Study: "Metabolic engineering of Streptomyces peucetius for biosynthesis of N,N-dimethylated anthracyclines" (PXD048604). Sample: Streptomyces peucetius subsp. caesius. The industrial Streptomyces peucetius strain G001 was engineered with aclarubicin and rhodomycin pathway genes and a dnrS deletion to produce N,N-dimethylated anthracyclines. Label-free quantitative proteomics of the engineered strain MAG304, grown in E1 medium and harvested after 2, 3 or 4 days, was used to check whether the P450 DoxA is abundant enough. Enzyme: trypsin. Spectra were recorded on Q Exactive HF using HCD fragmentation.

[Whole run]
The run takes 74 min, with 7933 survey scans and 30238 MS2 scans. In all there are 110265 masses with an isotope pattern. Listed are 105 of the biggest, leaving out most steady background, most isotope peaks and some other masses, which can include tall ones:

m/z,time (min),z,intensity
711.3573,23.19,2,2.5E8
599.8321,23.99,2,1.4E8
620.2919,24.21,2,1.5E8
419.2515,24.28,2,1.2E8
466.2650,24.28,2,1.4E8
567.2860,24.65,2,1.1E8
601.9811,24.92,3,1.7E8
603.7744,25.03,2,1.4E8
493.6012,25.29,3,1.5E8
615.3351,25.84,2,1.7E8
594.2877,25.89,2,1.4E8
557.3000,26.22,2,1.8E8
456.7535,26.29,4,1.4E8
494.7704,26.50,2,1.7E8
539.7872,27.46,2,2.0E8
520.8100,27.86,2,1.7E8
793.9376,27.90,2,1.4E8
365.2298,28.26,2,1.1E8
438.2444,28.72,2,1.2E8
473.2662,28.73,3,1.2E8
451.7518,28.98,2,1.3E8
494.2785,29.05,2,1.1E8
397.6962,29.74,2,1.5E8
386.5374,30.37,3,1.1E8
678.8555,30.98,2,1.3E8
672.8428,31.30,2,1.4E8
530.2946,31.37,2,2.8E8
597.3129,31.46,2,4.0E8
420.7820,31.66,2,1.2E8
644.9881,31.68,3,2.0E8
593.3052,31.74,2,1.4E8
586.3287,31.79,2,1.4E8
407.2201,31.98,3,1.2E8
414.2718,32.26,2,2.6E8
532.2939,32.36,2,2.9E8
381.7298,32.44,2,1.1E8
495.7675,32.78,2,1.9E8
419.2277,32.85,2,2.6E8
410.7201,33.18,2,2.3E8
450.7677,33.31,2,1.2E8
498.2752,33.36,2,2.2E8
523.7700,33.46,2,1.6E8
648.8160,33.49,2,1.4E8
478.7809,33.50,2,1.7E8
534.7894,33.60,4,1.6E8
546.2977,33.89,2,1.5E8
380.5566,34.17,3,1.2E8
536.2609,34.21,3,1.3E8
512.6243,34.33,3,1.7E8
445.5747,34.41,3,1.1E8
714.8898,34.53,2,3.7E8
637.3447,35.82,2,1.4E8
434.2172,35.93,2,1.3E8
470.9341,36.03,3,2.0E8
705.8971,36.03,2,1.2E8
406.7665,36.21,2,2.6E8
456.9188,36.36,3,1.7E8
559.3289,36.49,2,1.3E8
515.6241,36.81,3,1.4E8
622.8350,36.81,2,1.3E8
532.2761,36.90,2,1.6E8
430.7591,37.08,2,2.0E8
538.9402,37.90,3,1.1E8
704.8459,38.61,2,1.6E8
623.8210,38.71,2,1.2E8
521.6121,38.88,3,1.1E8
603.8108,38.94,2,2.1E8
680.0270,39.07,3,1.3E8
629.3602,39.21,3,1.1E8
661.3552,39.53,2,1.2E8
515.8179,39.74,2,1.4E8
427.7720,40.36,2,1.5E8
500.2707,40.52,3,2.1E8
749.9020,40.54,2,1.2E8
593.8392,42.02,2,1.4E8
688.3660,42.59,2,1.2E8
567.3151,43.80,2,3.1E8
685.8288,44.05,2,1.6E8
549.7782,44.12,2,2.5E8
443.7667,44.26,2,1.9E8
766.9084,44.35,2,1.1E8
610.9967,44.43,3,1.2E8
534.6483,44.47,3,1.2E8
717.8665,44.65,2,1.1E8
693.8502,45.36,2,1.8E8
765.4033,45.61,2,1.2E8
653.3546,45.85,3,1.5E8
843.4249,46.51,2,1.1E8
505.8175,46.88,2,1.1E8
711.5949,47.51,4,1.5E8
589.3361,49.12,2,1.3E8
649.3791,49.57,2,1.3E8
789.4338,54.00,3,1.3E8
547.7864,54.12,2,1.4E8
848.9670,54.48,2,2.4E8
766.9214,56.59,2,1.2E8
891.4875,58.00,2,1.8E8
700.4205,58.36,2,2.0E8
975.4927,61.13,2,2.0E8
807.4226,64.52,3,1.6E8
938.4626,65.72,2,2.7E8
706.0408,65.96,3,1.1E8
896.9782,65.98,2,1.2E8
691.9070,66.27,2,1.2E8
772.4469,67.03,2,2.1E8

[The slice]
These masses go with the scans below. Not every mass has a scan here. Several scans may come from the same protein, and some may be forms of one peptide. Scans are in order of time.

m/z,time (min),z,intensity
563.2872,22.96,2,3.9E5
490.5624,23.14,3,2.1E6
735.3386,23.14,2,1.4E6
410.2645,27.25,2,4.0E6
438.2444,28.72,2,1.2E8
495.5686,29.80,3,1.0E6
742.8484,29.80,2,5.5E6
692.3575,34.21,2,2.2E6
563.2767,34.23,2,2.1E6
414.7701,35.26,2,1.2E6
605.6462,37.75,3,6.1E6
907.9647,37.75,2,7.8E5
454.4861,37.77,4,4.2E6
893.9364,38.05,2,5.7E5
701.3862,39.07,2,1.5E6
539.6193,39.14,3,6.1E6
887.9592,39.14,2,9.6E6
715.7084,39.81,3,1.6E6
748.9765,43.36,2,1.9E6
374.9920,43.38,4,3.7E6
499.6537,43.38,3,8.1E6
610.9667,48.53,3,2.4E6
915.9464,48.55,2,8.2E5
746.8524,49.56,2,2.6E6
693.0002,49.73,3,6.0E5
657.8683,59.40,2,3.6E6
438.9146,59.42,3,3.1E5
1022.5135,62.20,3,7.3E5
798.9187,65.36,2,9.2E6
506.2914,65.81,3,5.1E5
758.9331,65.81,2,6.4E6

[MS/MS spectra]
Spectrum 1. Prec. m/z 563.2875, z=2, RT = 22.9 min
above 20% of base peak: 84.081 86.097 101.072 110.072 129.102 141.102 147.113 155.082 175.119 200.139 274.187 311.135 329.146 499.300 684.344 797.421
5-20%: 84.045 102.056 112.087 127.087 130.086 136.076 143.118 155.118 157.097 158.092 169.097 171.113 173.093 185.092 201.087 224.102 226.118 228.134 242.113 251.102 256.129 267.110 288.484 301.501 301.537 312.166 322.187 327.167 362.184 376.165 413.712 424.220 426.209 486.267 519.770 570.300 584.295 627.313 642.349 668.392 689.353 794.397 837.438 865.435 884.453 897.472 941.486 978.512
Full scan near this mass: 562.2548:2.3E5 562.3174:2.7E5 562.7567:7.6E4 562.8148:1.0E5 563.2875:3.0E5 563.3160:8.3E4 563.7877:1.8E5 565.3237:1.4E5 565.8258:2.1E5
Fragment ions: -
ID: none found

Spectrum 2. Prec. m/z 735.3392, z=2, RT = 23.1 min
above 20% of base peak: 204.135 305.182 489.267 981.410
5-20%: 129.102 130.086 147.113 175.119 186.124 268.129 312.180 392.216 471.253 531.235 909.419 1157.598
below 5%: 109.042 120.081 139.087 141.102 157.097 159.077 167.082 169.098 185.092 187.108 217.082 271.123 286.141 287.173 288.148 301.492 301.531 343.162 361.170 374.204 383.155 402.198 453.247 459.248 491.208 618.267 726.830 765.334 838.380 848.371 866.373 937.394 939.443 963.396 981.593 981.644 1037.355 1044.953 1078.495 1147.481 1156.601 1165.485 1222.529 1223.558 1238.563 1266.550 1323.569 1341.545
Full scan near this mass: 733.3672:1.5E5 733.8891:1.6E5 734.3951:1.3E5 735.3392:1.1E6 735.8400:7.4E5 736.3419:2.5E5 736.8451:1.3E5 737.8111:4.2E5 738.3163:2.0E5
Fragment ions: y1 (147.113), y2 (204.135), y3 (305.182), y4 (392.216), y5 (489.267), y9 (939.443), b2 (288.148), b4 (531.235), b5 (618.267), b6 (765.334), b8 (981.410), b8^2 (491.208), b10 (1165.485), b11 (1266.550), b12 (1323.569), y1-18 (129.102), y1-17 (130.086), y2-18 (186.124), y2-17 (187.108), y3-18 (287.173), y4-18 (374.204), y5-18 (471.253), b2-17 (271.123), b7-18 (848.371), b8-18 (963.396), b10-18 (1147.481), parent-17^2 (726.830), int(PS-28) (157.097), int(TG) (159.077), int(PS-18) (167.082), int(PS) (185.092), int(TD) (217.082), int(PST-18) (268.129), int(PST) (286.141), int(PSTG) (343.162), immonium F (120.081)
ID: MRQDSFTDPSTGK
Estimated probability: 99%
Close rivals: none

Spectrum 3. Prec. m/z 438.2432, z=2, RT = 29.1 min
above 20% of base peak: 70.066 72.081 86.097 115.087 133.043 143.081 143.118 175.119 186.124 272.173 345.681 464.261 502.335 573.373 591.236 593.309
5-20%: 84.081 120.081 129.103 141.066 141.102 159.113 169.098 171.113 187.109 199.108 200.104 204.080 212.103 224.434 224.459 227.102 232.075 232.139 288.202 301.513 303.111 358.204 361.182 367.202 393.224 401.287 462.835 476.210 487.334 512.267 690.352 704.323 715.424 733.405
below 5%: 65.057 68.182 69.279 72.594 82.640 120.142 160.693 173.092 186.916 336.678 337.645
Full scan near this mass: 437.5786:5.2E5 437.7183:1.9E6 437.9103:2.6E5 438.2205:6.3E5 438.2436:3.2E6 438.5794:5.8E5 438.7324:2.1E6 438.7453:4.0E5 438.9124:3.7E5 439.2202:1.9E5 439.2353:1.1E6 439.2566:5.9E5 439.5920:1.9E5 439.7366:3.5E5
Fragment ions: y1 (175.119), y2 (288.202), y3 (401.287), y4 (502.335), y5 (573.373), y6 (733.405), y6^2 (367.202), b2 (143.081), b3 (303.111), y6-18^2 (358.204), a2 (115.087), immonium L/I (86.097), immonium C(cam) (133.043)
ID: AAC[Carbamidomethyl]ATLLR
Estimated probability: 99%
Close rivals: none
Likely co-fragmented peptide: GLLDDEGR, charge 2, m/z 437.72; its peaks: b2 (171.113), y2 (232.139), y3 (361.182), y4 (476.210), y5 (591.236), y6 (704.323)

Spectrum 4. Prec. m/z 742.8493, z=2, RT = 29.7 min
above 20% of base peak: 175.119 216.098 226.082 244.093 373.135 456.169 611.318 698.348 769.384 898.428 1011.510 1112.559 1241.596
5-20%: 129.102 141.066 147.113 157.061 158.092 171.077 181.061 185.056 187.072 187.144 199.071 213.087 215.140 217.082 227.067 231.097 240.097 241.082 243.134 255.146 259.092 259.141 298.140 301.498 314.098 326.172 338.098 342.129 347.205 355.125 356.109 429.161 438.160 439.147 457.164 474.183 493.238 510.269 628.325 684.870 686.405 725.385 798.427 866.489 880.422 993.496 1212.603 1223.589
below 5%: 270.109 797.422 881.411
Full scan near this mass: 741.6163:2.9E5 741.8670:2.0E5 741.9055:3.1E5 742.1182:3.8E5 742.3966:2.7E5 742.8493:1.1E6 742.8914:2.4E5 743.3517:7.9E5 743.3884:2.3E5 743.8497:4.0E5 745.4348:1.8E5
Fragment ions: y1 (175.119), y3 (347.205), y4 (510.269), y5 (611.318), y6 (698.348), y7 (769.384), y8 (898.428), y9 (1011.510), y10 (1112.559), y11 (1241.596), b2 (244.093), b3 (373.135), b4 (474.183), y1-17 (158.092), y2-17 (259.141), y4-17 (493.238), y8-18 (880.422), y9-18 (993.496), y11-18 (1223.589), b2-18 (226.082), b2-17 (227.067), b3-18 (355.125), b3-17 (356.109), b4-18 (456.169), a2 (216.098), int(TL-28) (187.144), int(ET-18) (213.087), int(TL) (215.140), int(ET) (231.097), int(EE-18) (241.082), int(LE) (243.134), int(EE) (259.092)
ID: NEETLEASTYATR
Estimated probability: 99%
Close rivals: none
From: Uracil phosphoribosyltransferase (upp, A0ABY6IB11)

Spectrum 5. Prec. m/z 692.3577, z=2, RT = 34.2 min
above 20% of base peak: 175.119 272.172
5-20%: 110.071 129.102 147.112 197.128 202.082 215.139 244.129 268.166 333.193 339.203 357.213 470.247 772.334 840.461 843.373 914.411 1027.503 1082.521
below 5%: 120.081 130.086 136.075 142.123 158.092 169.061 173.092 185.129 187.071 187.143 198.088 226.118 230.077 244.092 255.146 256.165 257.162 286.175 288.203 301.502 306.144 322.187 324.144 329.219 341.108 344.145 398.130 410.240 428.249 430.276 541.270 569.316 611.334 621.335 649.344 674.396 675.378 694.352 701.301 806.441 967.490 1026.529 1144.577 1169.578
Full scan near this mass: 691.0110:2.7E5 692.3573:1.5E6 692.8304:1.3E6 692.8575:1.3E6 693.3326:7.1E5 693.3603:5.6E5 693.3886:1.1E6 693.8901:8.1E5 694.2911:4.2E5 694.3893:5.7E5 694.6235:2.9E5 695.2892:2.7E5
Fragment ions: y1 (175.119), y2 (272.172), y5 (541.270), y6 (701.301), y7 (772.334), y8 (843.373), y9 (914.411), y10 (1027.503), y12 (1169.578), b2 (215.139), b3 (286.175), b4 (357.213), y1-17 (158.092), y2-17 (255.146), b2-18 (197.128), b3-18 (268.166), b4-18 (339.203), a2 (187.143), a4 (329.219), int(TA) (173.092), int(AL) (185.129), int(TAA-18) (226.118), int(TAA) (244.129), int(AAL) (256.165)
ID: LTAALAAAC[Carbamidomethyl]GPDPR
Estimated probability: 99%
Close rivals: none
Likely co-fragmented peptide: EGGDGEGTLVHWK, charge 2, m/z 692.83; its peaks: y1 (147.112), b2 (187.071), b3 (244.092), y2 (333.193), y3 (470.247), y4 (569.316), y9 (1026.529)

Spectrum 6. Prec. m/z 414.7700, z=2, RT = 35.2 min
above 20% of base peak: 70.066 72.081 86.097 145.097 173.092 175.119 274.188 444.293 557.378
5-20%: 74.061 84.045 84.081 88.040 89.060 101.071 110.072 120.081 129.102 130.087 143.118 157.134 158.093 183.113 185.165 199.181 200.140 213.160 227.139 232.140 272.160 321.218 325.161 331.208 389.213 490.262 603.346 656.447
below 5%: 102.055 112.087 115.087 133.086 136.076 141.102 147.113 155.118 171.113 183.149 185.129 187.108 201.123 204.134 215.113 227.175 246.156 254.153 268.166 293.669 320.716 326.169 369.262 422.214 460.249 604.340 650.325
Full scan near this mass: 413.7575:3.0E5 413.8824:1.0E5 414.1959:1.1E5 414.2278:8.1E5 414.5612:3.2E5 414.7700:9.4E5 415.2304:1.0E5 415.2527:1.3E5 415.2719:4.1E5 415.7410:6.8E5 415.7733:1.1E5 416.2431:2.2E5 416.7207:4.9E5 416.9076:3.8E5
Fragment ions: y1 (175.119), y2 (232.140), y3 (331.208), y4 (444.293), y5 (557.378), y6 (656.447), b2 (173.092), b3 (272.160), y1-17 (158.093), y2-17 (215.113), b3-18 (254.153), a1 (74.061), a2 (145.097), int(AV-28) (143.118), int(AV) (171.113), int(VI-28) (185.165), int(IL-28) (199.181), int(VI) (213.160), int(IL) (227.175), immonium V (72.081), immonium L/I (86.097), immonium R-17 (112.087)
ID: TAVILVGR
Estimated probability: 99%
Close rivals: none
From: Precorrin-4 C(11)-methyltransferase (cobM, A0ABY6I4G3)

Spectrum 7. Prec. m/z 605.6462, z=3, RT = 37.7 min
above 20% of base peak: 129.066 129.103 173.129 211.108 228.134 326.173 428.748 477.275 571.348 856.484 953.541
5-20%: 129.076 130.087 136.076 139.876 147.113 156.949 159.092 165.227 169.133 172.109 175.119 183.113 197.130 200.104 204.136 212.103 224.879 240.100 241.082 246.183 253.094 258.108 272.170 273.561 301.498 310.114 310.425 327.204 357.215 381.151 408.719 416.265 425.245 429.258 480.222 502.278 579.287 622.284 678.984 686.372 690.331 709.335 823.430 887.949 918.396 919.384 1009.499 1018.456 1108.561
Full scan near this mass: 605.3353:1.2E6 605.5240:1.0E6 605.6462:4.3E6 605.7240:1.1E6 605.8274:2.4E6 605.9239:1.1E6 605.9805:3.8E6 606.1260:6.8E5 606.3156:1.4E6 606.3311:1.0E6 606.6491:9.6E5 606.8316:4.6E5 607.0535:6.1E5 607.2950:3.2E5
Fragment ions: y1 (147.113), y2 (246.183), y5 (571.348), y6 (686.372), y7 (823.430), y8 (1009.499), y9 (1108.561), y12^2 (709.335), b2 (228.134), b3 (327.204), y1-18 (129.103), y1-17 (130.087), y3-18 (357.215), b2-17 (211.108), b7-17 (690.331), int(GHD) (310.114), int(PVE) (326.173), int(AGHD) (381.151), immonium W (159.092)
ID: VQVAGHDVWHDPVEVK
Estimated probability: 99%
Close rivals: none

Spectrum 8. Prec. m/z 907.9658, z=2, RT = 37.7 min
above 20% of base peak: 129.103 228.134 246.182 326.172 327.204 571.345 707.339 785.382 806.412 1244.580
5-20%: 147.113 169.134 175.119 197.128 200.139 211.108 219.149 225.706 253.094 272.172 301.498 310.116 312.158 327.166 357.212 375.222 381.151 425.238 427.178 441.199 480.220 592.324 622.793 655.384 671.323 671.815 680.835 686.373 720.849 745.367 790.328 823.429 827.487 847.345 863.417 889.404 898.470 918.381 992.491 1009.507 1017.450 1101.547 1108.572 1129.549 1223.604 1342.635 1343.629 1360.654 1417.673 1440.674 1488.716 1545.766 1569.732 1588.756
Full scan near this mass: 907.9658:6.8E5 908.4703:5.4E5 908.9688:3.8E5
The same neutral mass as scan 7, at another charge and at about the same time. The peaks in common include that scan's b3, y1, y2, y5, y6, y7, y8 and y9.
Fragment ions: y1 (147.113), y2 (246.182), y3 (375.222), y5 (571.345), y6 (686.373), y7 (823.429), y8 (1009.507), y9 (1108.572), y10 (1223.604), y11 (1360.654), y11^2 (680.835), y12 (1417.673), y13 (1488.716), b2 (228.134), b3 (327.204), b6 (592.324), b7 (707.339), b8 (806.412), b9 (992.491), b10 (1129.549), b11 (1244.580), b11^2 (622.793), b12^2 (671.323), b13 (1440.674), b13^2 (720.849), b14 (1569.732), b14^2 (785.382), y1-18 (129.103), y3-18 (357.212), y11-18 (1342.635), y11-17 (1343.629), b2-17 (211.108), a2 (200.139), int(PV-28) (169.134), int(PV) (197.128), int(HD) (253.094), int(GHD) (310.116), int(PVE) (326.172), int(AGHD) (381.151), int(PVEV) (425.238), int(DPVE) (441.199)
ID: VQVAGHDVWHDPVEVK
Estimated probability: 99%
Close rivals: none

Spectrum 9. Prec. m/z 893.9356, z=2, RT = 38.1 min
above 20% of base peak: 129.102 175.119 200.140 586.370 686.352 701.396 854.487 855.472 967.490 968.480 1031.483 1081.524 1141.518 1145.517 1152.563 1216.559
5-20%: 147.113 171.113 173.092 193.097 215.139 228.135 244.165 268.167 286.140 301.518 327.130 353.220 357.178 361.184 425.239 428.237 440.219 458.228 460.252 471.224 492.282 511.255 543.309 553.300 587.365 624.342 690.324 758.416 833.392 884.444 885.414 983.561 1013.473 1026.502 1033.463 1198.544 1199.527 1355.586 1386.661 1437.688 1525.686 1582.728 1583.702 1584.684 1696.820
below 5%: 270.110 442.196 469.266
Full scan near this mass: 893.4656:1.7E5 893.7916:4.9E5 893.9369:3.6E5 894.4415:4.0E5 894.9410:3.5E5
Fragment ions: -
ID: no peptide assigned

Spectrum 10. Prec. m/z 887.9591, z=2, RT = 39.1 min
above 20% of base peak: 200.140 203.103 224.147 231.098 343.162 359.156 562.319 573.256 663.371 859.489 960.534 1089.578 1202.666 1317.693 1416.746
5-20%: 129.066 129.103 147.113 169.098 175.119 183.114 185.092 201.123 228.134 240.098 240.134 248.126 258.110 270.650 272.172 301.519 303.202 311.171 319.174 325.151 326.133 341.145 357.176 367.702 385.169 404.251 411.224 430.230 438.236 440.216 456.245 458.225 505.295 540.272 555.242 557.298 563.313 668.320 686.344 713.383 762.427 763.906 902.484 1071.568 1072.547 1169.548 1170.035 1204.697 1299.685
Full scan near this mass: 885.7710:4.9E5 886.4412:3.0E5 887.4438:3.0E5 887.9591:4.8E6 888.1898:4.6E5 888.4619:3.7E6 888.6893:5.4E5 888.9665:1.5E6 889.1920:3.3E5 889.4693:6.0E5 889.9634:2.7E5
Fragment ions: y1 (147.113), y3 (303.202), y4 (404.251), y5 (505.295), y6 (562.319), y7 (663.371), y8 (762.427), y9 (859.489), y10 (960.534), y11 (1089.578), y12 (1202.666), y13 (1317.693), y14 (1416.746), b2 (231.098), b3 (359.156), b4 (458.225), b5 (573.256), b6 (686.344), y1-18 (129.103), y11-18 (1071.568), y11-17 (1072.547), y13-18 (1299.685), y15-18^2 (763.906), b3-18 (341.145), b4-18 (440.216), b5-18 (555.242), b6-18 (668.320), a2 (203.103), a4 (430.230), int(VT-18) (183.114), int(QV-28) (200.140), int(VT) (201.123), int(QV) (228.134), int(EQ-18) (240.098), int(EQ) (258.110), int(QVD) (343.162), int(EQV) (357.176), int(QVDI) (456.245)
ID: TEQVDIETPVTGTTGVK
Estimated probability: 99%
Close rivals: none
From: Uracil phosphoribosyltransferase (upp, A0ABY6IB11)

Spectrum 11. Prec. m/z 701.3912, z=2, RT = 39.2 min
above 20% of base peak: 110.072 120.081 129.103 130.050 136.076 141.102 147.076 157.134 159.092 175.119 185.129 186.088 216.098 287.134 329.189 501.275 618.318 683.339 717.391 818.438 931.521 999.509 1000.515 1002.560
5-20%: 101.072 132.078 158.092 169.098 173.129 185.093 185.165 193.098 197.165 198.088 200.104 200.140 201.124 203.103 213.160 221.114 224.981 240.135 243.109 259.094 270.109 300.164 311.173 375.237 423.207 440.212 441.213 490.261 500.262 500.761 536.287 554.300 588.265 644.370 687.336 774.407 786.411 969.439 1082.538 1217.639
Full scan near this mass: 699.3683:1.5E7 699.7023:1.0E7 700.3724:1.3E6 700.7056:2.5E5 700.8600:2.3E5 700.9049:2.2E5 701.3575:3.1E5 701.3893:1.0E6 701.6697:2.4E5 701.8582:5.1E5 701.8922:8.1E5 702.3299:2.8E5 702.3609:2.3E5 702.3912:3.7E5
Fragment ions: y1 (175.119), y3 (375.237), y4 (490.261), y5 (618.318), y6 (717.391), y7 (818.438), y8 (931.521), y9 (1002.560), y11 (1217.639), b2 (185.129), y1-17 (158.092), a2 (157.134), int(SQA) (287.134), immonium Q (101.072)
ID: ALSQAITVQDVTR
Estimated probability: 99%
Close rivals: none

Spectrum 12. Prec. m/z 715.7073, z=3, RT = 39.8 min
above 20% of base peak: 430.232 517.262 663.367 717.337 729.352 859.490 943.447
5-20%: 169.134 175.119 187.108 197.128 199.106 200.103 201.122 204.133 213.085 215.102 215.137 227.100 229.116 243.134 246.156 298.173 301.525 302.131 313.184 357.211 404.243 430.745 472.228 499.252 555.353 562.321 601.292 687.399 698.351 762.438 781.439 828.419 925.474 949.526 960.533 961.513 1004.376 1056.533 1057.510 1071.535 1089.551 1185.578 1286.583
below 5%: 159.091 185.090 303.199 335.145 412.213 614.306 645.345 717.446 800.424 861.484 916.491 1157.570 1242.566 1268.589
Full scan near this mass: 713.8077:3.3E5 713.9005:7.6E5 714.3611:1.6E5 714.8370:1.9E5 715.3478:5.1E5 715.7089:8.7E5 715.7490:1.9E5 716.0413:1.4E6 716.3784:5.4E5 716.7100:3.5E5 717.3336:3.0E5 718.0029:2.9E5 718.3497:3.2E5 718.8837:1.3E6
Against scan 10, this peptide measures about 370.20 Da heavier. Shared peaks include that scan's y3, y6, y7, y8, y9 and y10. Shifted by that mass: that scan's b2 to 601.292 (b5 here), b3 to 729.352 (b6 here), b4 to 828.419 (b7 here), b5 to 943.447 (b8 here), b6 to 1056.533 (b9 here).
Fragment ions: y3 (303.199), y6 (562.321), y7 (663.367), y8 (762.438), y9 (859.490), y10 (960.533), b2 (215.102), b5 (601.292), b6 (729.352), b7 (828.419), b8 (943.447), b8^2 (472.228), b9 (1056.533), b10 (1185.578), a2 (187.108), a7 (800.424), int(PV-28) (169.134), int(PV) (197.128), int(TP) (199.106), int(VT) (201.122), int(IE-28) (215.137), int(DI) (229.116), int(IE) (243.134)
ID: DVRTEQVDIETPVTGTTGVK
Estimated probability: 99%
Close rivals: none
From: Uracil phosphoribosyltransferase (upp, A0ABY6IB11)

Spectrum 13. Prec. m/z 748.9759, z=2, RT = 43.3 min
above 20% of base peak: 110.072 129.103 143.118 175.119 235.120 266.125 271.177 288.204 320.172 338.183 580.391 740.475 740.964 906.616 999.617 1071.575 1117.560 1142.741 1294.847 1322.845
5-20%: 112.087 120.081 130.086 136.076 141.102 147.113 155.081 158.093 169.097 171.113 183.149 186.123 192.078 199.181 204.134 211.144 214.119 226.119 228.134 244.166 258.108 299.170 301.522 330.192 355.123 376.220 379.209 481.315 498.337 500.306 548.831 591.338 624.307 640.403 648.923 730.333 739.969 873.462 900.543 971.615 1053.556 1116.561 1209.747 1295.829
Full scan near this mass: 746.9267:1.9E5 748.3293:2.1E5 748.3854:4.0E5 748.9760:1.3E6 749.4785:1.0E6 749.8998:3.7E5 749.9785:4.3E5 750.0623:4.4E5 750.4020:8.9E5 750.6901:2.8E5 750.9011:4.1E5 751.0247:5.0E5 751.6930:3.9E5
Fragment ions: y1 (175.119), y2 (288.204), y4 (498.337), y8 (906.616), y10^2 (580.391), y11^2 (648.923), b3 (338.183), b5 (591.338), b8 (900.543), b9 (999.617), b9^2 (500.306), b10^2 (548.831), b11 (1209.747), b12 (1322.845), y1-17 (158.093), y2-17 (271.177), y4-17 (481.315), y10-17 (1142.741), y11-17^2 (640.403), b3-18 (320.172), a9 (971.615), a12 (1294.847), parent-18^2 (739.969), parent-17^2 (740.475), int(PL-28) (183.149), int(PL) (211.144), int(HP) (235.120), immonium H (110.072), immonium R-17 (112.087)
ID: LSHPRPLVVPILR
Estimated probability: 99%
Close rivals: none
From: Uracil phosphoribosyltransferase (upp, A0ABY6IB11)

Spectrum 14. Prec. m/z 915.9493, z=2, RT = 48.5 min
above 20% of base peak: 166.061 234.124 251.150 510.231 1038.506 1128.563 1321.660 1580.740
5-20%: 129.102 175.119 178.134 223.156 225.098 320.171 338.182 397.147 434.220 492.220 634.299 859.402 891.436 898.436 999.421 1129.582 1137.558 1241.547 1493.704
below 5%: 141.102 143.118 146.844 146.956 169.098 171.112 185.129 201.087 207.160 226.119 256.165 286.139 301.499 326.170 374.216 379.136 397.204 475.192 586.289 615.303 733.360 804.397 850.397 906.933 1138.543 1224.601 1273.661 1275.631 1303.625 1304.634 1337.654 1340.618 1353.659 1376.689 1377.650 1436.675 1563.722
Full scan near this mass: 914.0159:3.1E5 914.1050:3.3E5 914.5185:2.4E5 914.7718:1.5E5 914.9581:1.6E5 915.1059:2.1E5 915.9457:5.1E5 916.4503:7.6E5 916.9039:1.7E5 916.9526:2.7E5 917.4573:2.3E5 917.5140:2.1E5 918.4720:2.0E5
Fragment ions: y1 (175.119), y3 (434.220), y5 (634.299), y6 (733.360), y7 (804.397), y8 (891.436), y9 (1038.506), y11 (1224.601), y12 (1321.660), y13 (1436.675), y14 (1493.704), y15 (1580.740), y16^2 (859.402), b2 (251.150), b3 (338.182), b5 (510.231), y12-17 (1304.634), y15-17 (1563.722), y16-18^2 (850.397), b3-18 (320.171), b5-18 (492.220), a2 (223.156), parent-18^2 (906.933), int(AV-28) (143.118), int(AV) (171.112), int(AE) (201.087), int(HS) (225.098), int(HSGD) (397.147)
ID: LHSGDPSVFSAVAEQMR
Estimated probability: 99%
Close rivals: none
From: Precorrin-4 C(11)-methyltransferase (cobM, A0ABY6I4G3)

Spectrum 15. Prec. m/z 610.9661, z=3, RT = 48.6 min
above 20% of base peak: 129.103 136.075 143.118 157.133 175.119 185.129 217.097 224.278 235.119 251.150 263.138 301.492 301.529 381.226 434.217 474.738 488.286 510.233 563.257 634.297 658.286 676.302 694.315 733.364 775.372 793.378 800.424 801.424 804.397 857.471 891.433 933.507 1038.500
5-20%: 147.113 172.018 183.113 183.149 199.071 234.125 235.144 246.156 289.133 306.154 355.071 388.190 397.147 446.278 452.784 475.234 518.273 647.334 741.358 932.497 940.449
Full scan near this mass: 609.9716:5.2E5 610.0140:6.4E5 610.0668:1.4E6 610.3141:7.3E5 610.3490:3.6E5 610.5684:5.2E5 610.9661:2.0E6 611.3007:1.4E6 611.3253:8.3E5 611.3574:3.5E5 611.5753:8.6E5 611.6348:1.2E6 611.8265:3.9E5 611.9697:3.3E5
The same neutral mass as scan 14, in a different charge state and at about the same time. Shared peaks include that scan's b5, y1, y3, y5, y6, y7, y8 and y9.
Fragment ions: y1 (175.119), y3 (434.217), y4 (563.257), y5 (634.297), y6 (733.364), y7 (804.397), y8 (891.433), y9 (1038.500), b2 (251.150), b5 (510.233), b7 (694.315), b8 (793.378), b9 (940.449), y2-17 (289.133), b7-18 (676.302), b8-18 (775.372), b8-18^2 (388.190), int(HSGD) (397.147)
ID: LHSGDPSVFSAVAEQMR
Estimated probability: 99%
Close rivals: none
From: Precorrin-4 C(11)-methyltransferase (cobM, A0ABY6I4G3)

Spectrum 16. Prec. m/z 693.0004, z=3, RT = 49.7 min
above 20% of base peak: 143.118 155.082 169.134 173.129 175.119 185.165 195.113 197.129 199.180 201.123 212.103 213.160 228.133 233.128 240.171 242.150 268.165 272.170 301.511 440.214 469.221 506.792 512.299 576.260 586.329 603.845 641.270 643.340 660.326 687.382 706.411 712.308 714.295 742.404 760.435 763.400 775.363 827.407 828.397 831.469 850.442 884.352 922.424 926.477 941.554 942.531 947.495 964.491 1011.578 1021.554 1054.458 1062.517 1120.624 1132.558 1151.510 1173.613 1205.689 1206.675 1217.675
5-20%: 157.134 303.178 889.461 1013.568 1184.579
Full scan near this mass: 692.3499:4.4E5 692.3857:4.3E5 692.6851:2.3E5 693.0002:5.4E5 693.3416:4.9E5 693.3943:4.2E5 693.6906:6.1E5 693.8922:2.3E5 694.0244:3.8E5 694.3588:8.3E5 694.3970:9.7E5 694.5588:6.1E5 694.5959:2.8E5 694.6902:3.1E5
Fragment ions: y3 (469.221), y5 (641.270), y6 (712.308), y8 (884.352), y10 (1054.458), y11 (1151.510), y11^2 (576.260), b2 (228.133), b7 (827.407), b8 (926.477)
ID: LNEHGYIVPGLGDAGDRMY
Estimated probability: 90%
Close rivals: none
From: Uracil phosphoribosyltransferase (upp, A0ABY6IB11)

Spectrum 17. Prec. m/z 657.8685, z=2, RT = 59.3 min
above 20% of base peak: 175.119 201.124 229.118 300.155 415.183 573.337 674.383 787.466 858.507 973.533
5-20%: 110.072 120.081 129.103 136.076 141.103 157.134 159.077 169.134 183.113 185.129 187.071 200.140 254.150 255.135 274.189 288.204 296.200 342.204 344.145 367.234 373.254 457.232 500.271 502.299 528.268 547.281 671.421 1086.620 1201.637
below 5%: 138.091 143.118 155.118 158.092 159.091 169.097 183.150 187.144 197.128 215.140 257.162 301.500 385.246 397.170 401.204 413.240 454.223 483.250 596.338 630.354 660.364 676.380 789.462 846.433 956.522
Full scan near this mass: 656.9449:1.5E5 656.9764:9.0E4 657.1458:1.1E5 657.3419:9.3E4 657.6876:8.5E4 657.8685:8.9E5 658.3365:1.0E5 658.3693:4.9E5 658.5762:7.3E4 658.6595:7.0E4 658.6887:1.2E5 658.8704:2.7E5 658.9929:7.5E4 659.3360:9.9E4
Fragment ions: y1 (175.119), y2 (274.189), y3 (373.254), y4 (502.299), y5 (573.337), y6 (674.383), y7 (787.466), y8 (858.507), y9 (973.533), y10 (1086.620), y11 (1201.637), b2 (229.118), b3 (342.204), b4 (457.232), b5 (528.268), y1-17 (158.092), y2-17 (257.162), a2 (201.124), a5 (500.271), int(AI-28) (157.134), int(DA-28) (159.077), int(AI) (185.129), int(DA) (187.071), int(IT-28) (187.144), int(IT-18) (197.128), int(IT) (215.140), int(LDA) (300.155), int(DLD) (344.145), int(DAIT) (401.204), int(LDAI) (413.240), int(DLDA) (415.183)
ID: LDLDAITAEVVR
Estimated probability: 99%
Close rivals: none
From: Precorrin-4 C(11)-methyltransferase (cobM, A0ABY6I4G3)

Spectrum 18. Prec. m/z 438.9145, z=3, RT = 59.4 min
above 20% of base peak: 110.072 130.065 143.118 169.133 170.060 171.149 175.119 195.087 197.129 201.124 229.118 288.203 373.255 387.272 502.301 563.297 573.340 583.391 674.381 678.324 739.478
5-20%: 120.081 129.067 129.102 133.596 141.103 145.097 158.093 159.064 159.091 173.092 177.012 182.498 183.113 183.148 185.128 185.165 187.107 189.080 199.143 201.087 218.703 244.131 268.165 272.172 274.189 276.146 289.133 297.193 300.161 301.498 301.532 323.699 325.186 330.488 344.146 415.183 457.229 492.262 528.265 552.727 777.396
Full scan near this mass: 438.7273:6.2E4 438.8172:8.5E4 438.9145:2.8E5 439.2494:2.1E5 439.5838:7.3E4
Same neutral mass as scan 17, in a different charge state and at about the same time. Recurring here: that scan's b4, b5, y1, y2, y3, y4, y5 and y6.
Fragment ions: y1 (175.119), y2 (274.189), y3 (373.255), y4 (502.301), y5 (573.340), y6 (674.381), b2 (229.118), b4 (457.229), b5 (528.265), y1-17 (158.093), a2 (201.124), int(DLD) (344.146), int(DLDA) (415.183)
ID: LDLDAITAEVVR
Estimated probability: 99%
Close rivals: none
From: Precorrin-4 C(11)-methyltransferase (cobM, A0ABY6I4G3)

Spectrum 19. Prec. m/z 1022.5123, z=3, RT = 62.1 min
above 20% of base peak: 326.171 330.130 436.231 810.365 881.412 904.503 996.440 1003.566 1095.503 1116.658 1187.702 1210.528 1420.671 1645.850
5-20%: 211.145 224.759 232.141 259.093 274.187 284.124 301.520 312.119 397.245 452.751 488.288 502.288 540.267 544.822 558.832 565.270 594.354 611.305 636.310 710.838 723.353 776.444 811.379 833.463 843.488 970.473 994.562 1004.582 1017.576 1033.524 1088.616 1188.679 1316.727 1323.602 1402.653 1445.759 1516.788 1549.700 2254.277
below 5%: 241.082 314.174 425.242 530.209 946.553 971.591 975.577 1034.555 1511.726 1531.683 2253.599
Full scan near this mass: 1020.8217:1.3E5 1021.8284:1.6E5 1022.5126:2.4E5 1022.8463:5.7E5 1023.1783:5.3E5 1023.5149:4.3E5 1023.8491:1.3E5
Fragment ions: y2 (232.141), y4 (436.231), y5 (565.270), y6 (636.310), y7 (723.353), y8 (810.365), y9 (881.412), y10 (996.440), y11 (1095.503), y12 (1210.528), y13 (1323.602), y14 (1420.671), y14^2 (710.838), y15 (1549.700), b8 (776.444), b9 (904.503), b9^2 (452.751), b10 (1003.566), b10^2 (502.288), b11 (1116.658), b11^2 (558.832), b12 (1187.702), b12^2 (594.354), b13 (1316.727), b14 (1445.759), b15 (1516.788), b16 (1645.850), y14-18 (1402.653), y15-18 (1531.683), a10 (975.577), int(PL) (211.145), int(EE-18) (241.082), int(EE) (259.093), int(AEE-18) (312.119), int(LAE) (314.174), int(PLD) (326.171), int(AEE) (330.130), int(PLDV) (425.242), int(PLDVD) (540.267), int(PLDVDA) (611.305)
ID: VAIGNLAHQVLAEEAEPLDVDASSAEGFGR
Estimated probability: 99%
Close rivals: none

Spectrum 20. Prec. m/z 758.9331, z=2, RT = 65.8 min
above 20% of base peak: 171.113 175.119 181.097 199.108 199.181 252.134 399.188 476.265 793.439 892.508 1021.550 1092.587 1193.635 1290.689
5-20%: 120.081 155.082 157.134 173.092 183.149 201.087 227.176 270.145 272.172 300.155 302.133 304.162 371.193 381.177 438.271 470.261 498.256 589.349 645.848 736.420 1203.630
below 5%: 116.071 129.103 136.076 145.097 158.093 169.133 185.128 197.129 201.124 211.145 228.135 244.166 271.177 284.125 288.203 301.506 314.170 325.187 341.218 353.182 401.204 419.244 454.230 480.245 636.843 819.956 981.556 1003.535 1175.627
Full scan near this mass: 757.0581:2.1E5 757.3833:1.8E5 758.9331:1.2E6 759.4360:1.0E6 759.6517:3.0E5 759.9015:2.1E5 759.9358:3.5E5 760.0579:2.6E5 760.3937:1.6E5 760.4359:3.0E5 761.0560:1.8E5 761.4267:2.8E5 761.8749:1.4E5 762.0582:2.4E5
Fragment ions: y1 (175.119), y2 (288.203), y3 (419.244), y4 (476.265), y5 (589.349), y6 (736.420), y7 (793.439), y8 (892.508), y9 (1021.550), y10 (1092.587), y11 (1193.635), y12 (1290.689), y12^2 (645.848), b2 (227.176), y1-17 (158.093), y2-17 (271.177), y9-18 (1003.535), y11-18 (1175.627), y12-18^2 (636.843), a2 (199.181), int(TA-28) (145.097), int(TA-18) (155.082), int(LG) (171.113), int(TA) (173.092), int(PT-18) (181.097), int(LP-28) (183.149), int(PT) (199.108), int(AE) (201.087), int(LP) (211.145), int(PTA-18) (252.134), int(PTA) (270.145), int(TAE-18) (284.125), int(AEV) (300.155), int(TAE) (302.133), int(PTAE) (399.188), int(TAEV) (401.204), int(PTAEV) (498.256), immonium F (120.081)
ID: LLPTAEVGFLGMIR
Estimated probability: 99%
Close rivals: none
From: Uracil phosphoribosyltransferase (upp, A0ABY6IB11)

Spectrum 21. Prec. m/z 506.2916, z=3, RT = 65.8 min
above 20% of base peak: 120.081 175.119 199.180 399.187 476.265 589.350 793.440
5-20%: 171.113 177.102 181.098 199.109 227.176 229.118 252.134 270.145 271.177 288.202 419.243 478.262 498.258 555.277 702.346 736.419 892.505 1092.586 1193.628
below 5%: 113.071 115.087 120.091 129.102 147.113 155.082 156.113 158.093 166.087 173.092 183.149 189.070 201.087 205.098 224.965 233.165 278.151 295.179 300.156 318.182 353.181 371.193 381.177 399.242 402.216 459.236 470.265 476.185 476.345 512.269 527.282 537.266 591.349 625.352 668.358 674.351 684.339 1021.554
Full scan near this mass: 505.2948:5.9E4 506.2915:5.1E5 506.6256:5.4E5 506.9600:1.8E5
The same neutral mass as scan 20, at another charge and at about the same time. Recurring here: scan 20's y4, y5, y6, y7, y8, y9, y10 and y11.
Fragment ions: y1 (175.119), y2 (288.202), y3 (419.243), y4 (476.265), y5 (589.350), y5^2 (295.179), y6 (736.419), y7 (793.440), y8 (892.505), y9 (1021.554), y10 (1092.586), y11 (1193.628), b2 (227.176), b6 (625.352), y1-17 (158.093), y2-17 (271.177), y3-17 (402.216), y4-17 (459.236), a2 (199.180), int(TA-18) (155.082), int(LG) (171.113), int(TA) (173.092), int(GF-28) (177.102), int(PT-18) (181.098), int(GM) (189.070), int(PT) (199.109), int(AE) (201.087), int(GF) (205.098), int(EV) (229.118), int(PTA-18) (252.134), int(PTA) (270.145), int(AEV) (300.156), int(GFL) (318.182), int(PTAE) (399.187), int(PTAEV) (498.258), int(PTAEVG) (555.277), immonium F (120.081)
ID: LLPTAEVGFLGMIR
Estimated probability: 99%
Close rivals: none
From: Uracil phosphoribosyltransferase (upp, A0ABY6IB11)

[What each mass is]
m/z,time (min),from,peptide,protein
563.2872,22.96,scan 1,unknown,-
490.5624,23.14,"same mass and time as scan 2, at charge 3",MRQDSFTDPSTGK,-
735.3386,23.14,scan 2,MRQDSFTDPSTGK,-
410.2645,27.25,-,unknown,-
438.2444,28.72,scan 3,AAC[Carbamidomethyl]ATLLR,-
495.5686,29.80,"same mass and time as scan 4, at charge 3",NEETLEASTYATR,upp
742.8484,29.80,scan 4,NEETLEASTYATR,upp
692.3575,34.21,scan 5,LTAALAAAC[Carbamidomethyl]GPDPR,-
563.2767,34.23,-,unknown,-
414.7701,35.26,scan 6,TAVILVGR,cobM
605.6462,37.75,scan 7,VQVAGHDVWHDPVEVK,-
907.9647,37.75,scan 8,VQVAGHDVWHDPVEVK,-
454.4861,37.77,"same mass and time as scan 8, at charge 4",VQVAGHDVWHDPVEVK,-
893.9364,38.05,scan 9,unknown,-
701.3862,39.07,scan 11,ALSQAITVQDVTR,-
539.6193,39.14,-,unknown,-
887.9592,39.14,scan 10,TEQVDIETPVTGTTGVK,upp
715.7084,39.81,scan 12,DVRTEQVDIETPVTGTTGVK,upp
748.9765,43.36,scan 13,LSHPRPLVVPILR,upp
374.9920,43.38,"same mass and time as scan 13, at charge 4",LSHPRPLVVPILR,upp
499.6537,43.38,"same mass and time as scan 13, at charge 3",LSHPRPLVVPILR,upp
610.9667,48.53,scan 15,LHSGDPSVFSAVAEQMR,cobM
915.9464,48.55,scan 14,LHSGDPSVFSAVAEQMR,cobM
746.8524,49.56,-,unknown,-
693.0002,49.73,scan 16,LNEHGYIVPGLGDAGDRMY,upp
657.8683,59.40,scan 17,LDLDAITAEVVR,cobM
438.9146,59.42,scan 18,LDLDAITAEVVR,cobM
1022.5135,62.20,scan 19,VAIGNLAHQVLAEEAEPLDVDASSAEGFGR,-
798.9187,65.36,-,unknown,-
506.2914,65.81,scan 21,LLPTAEVGFLGMIR,upp
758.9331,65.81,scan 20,LLPTAEVGFLGMIR,upp

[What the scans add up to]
- Scans 4, 10, 12, 13, 16, 20 and 21: 6 peptides of Uracil phosphoribosyltransferase (upp, A0ABY6IB11). These scans cover residues 46-78, 90-116 and 189-207 of its 211 residues.
- Scans 6, 14, 15, 17 and 18: 3 peptides of Precorrin-4 C(11)-methyltransferase (cobM, A0ABY6I4G3). These scans cover residues 57-68, 79-95 and 220-227 of its 250 residues.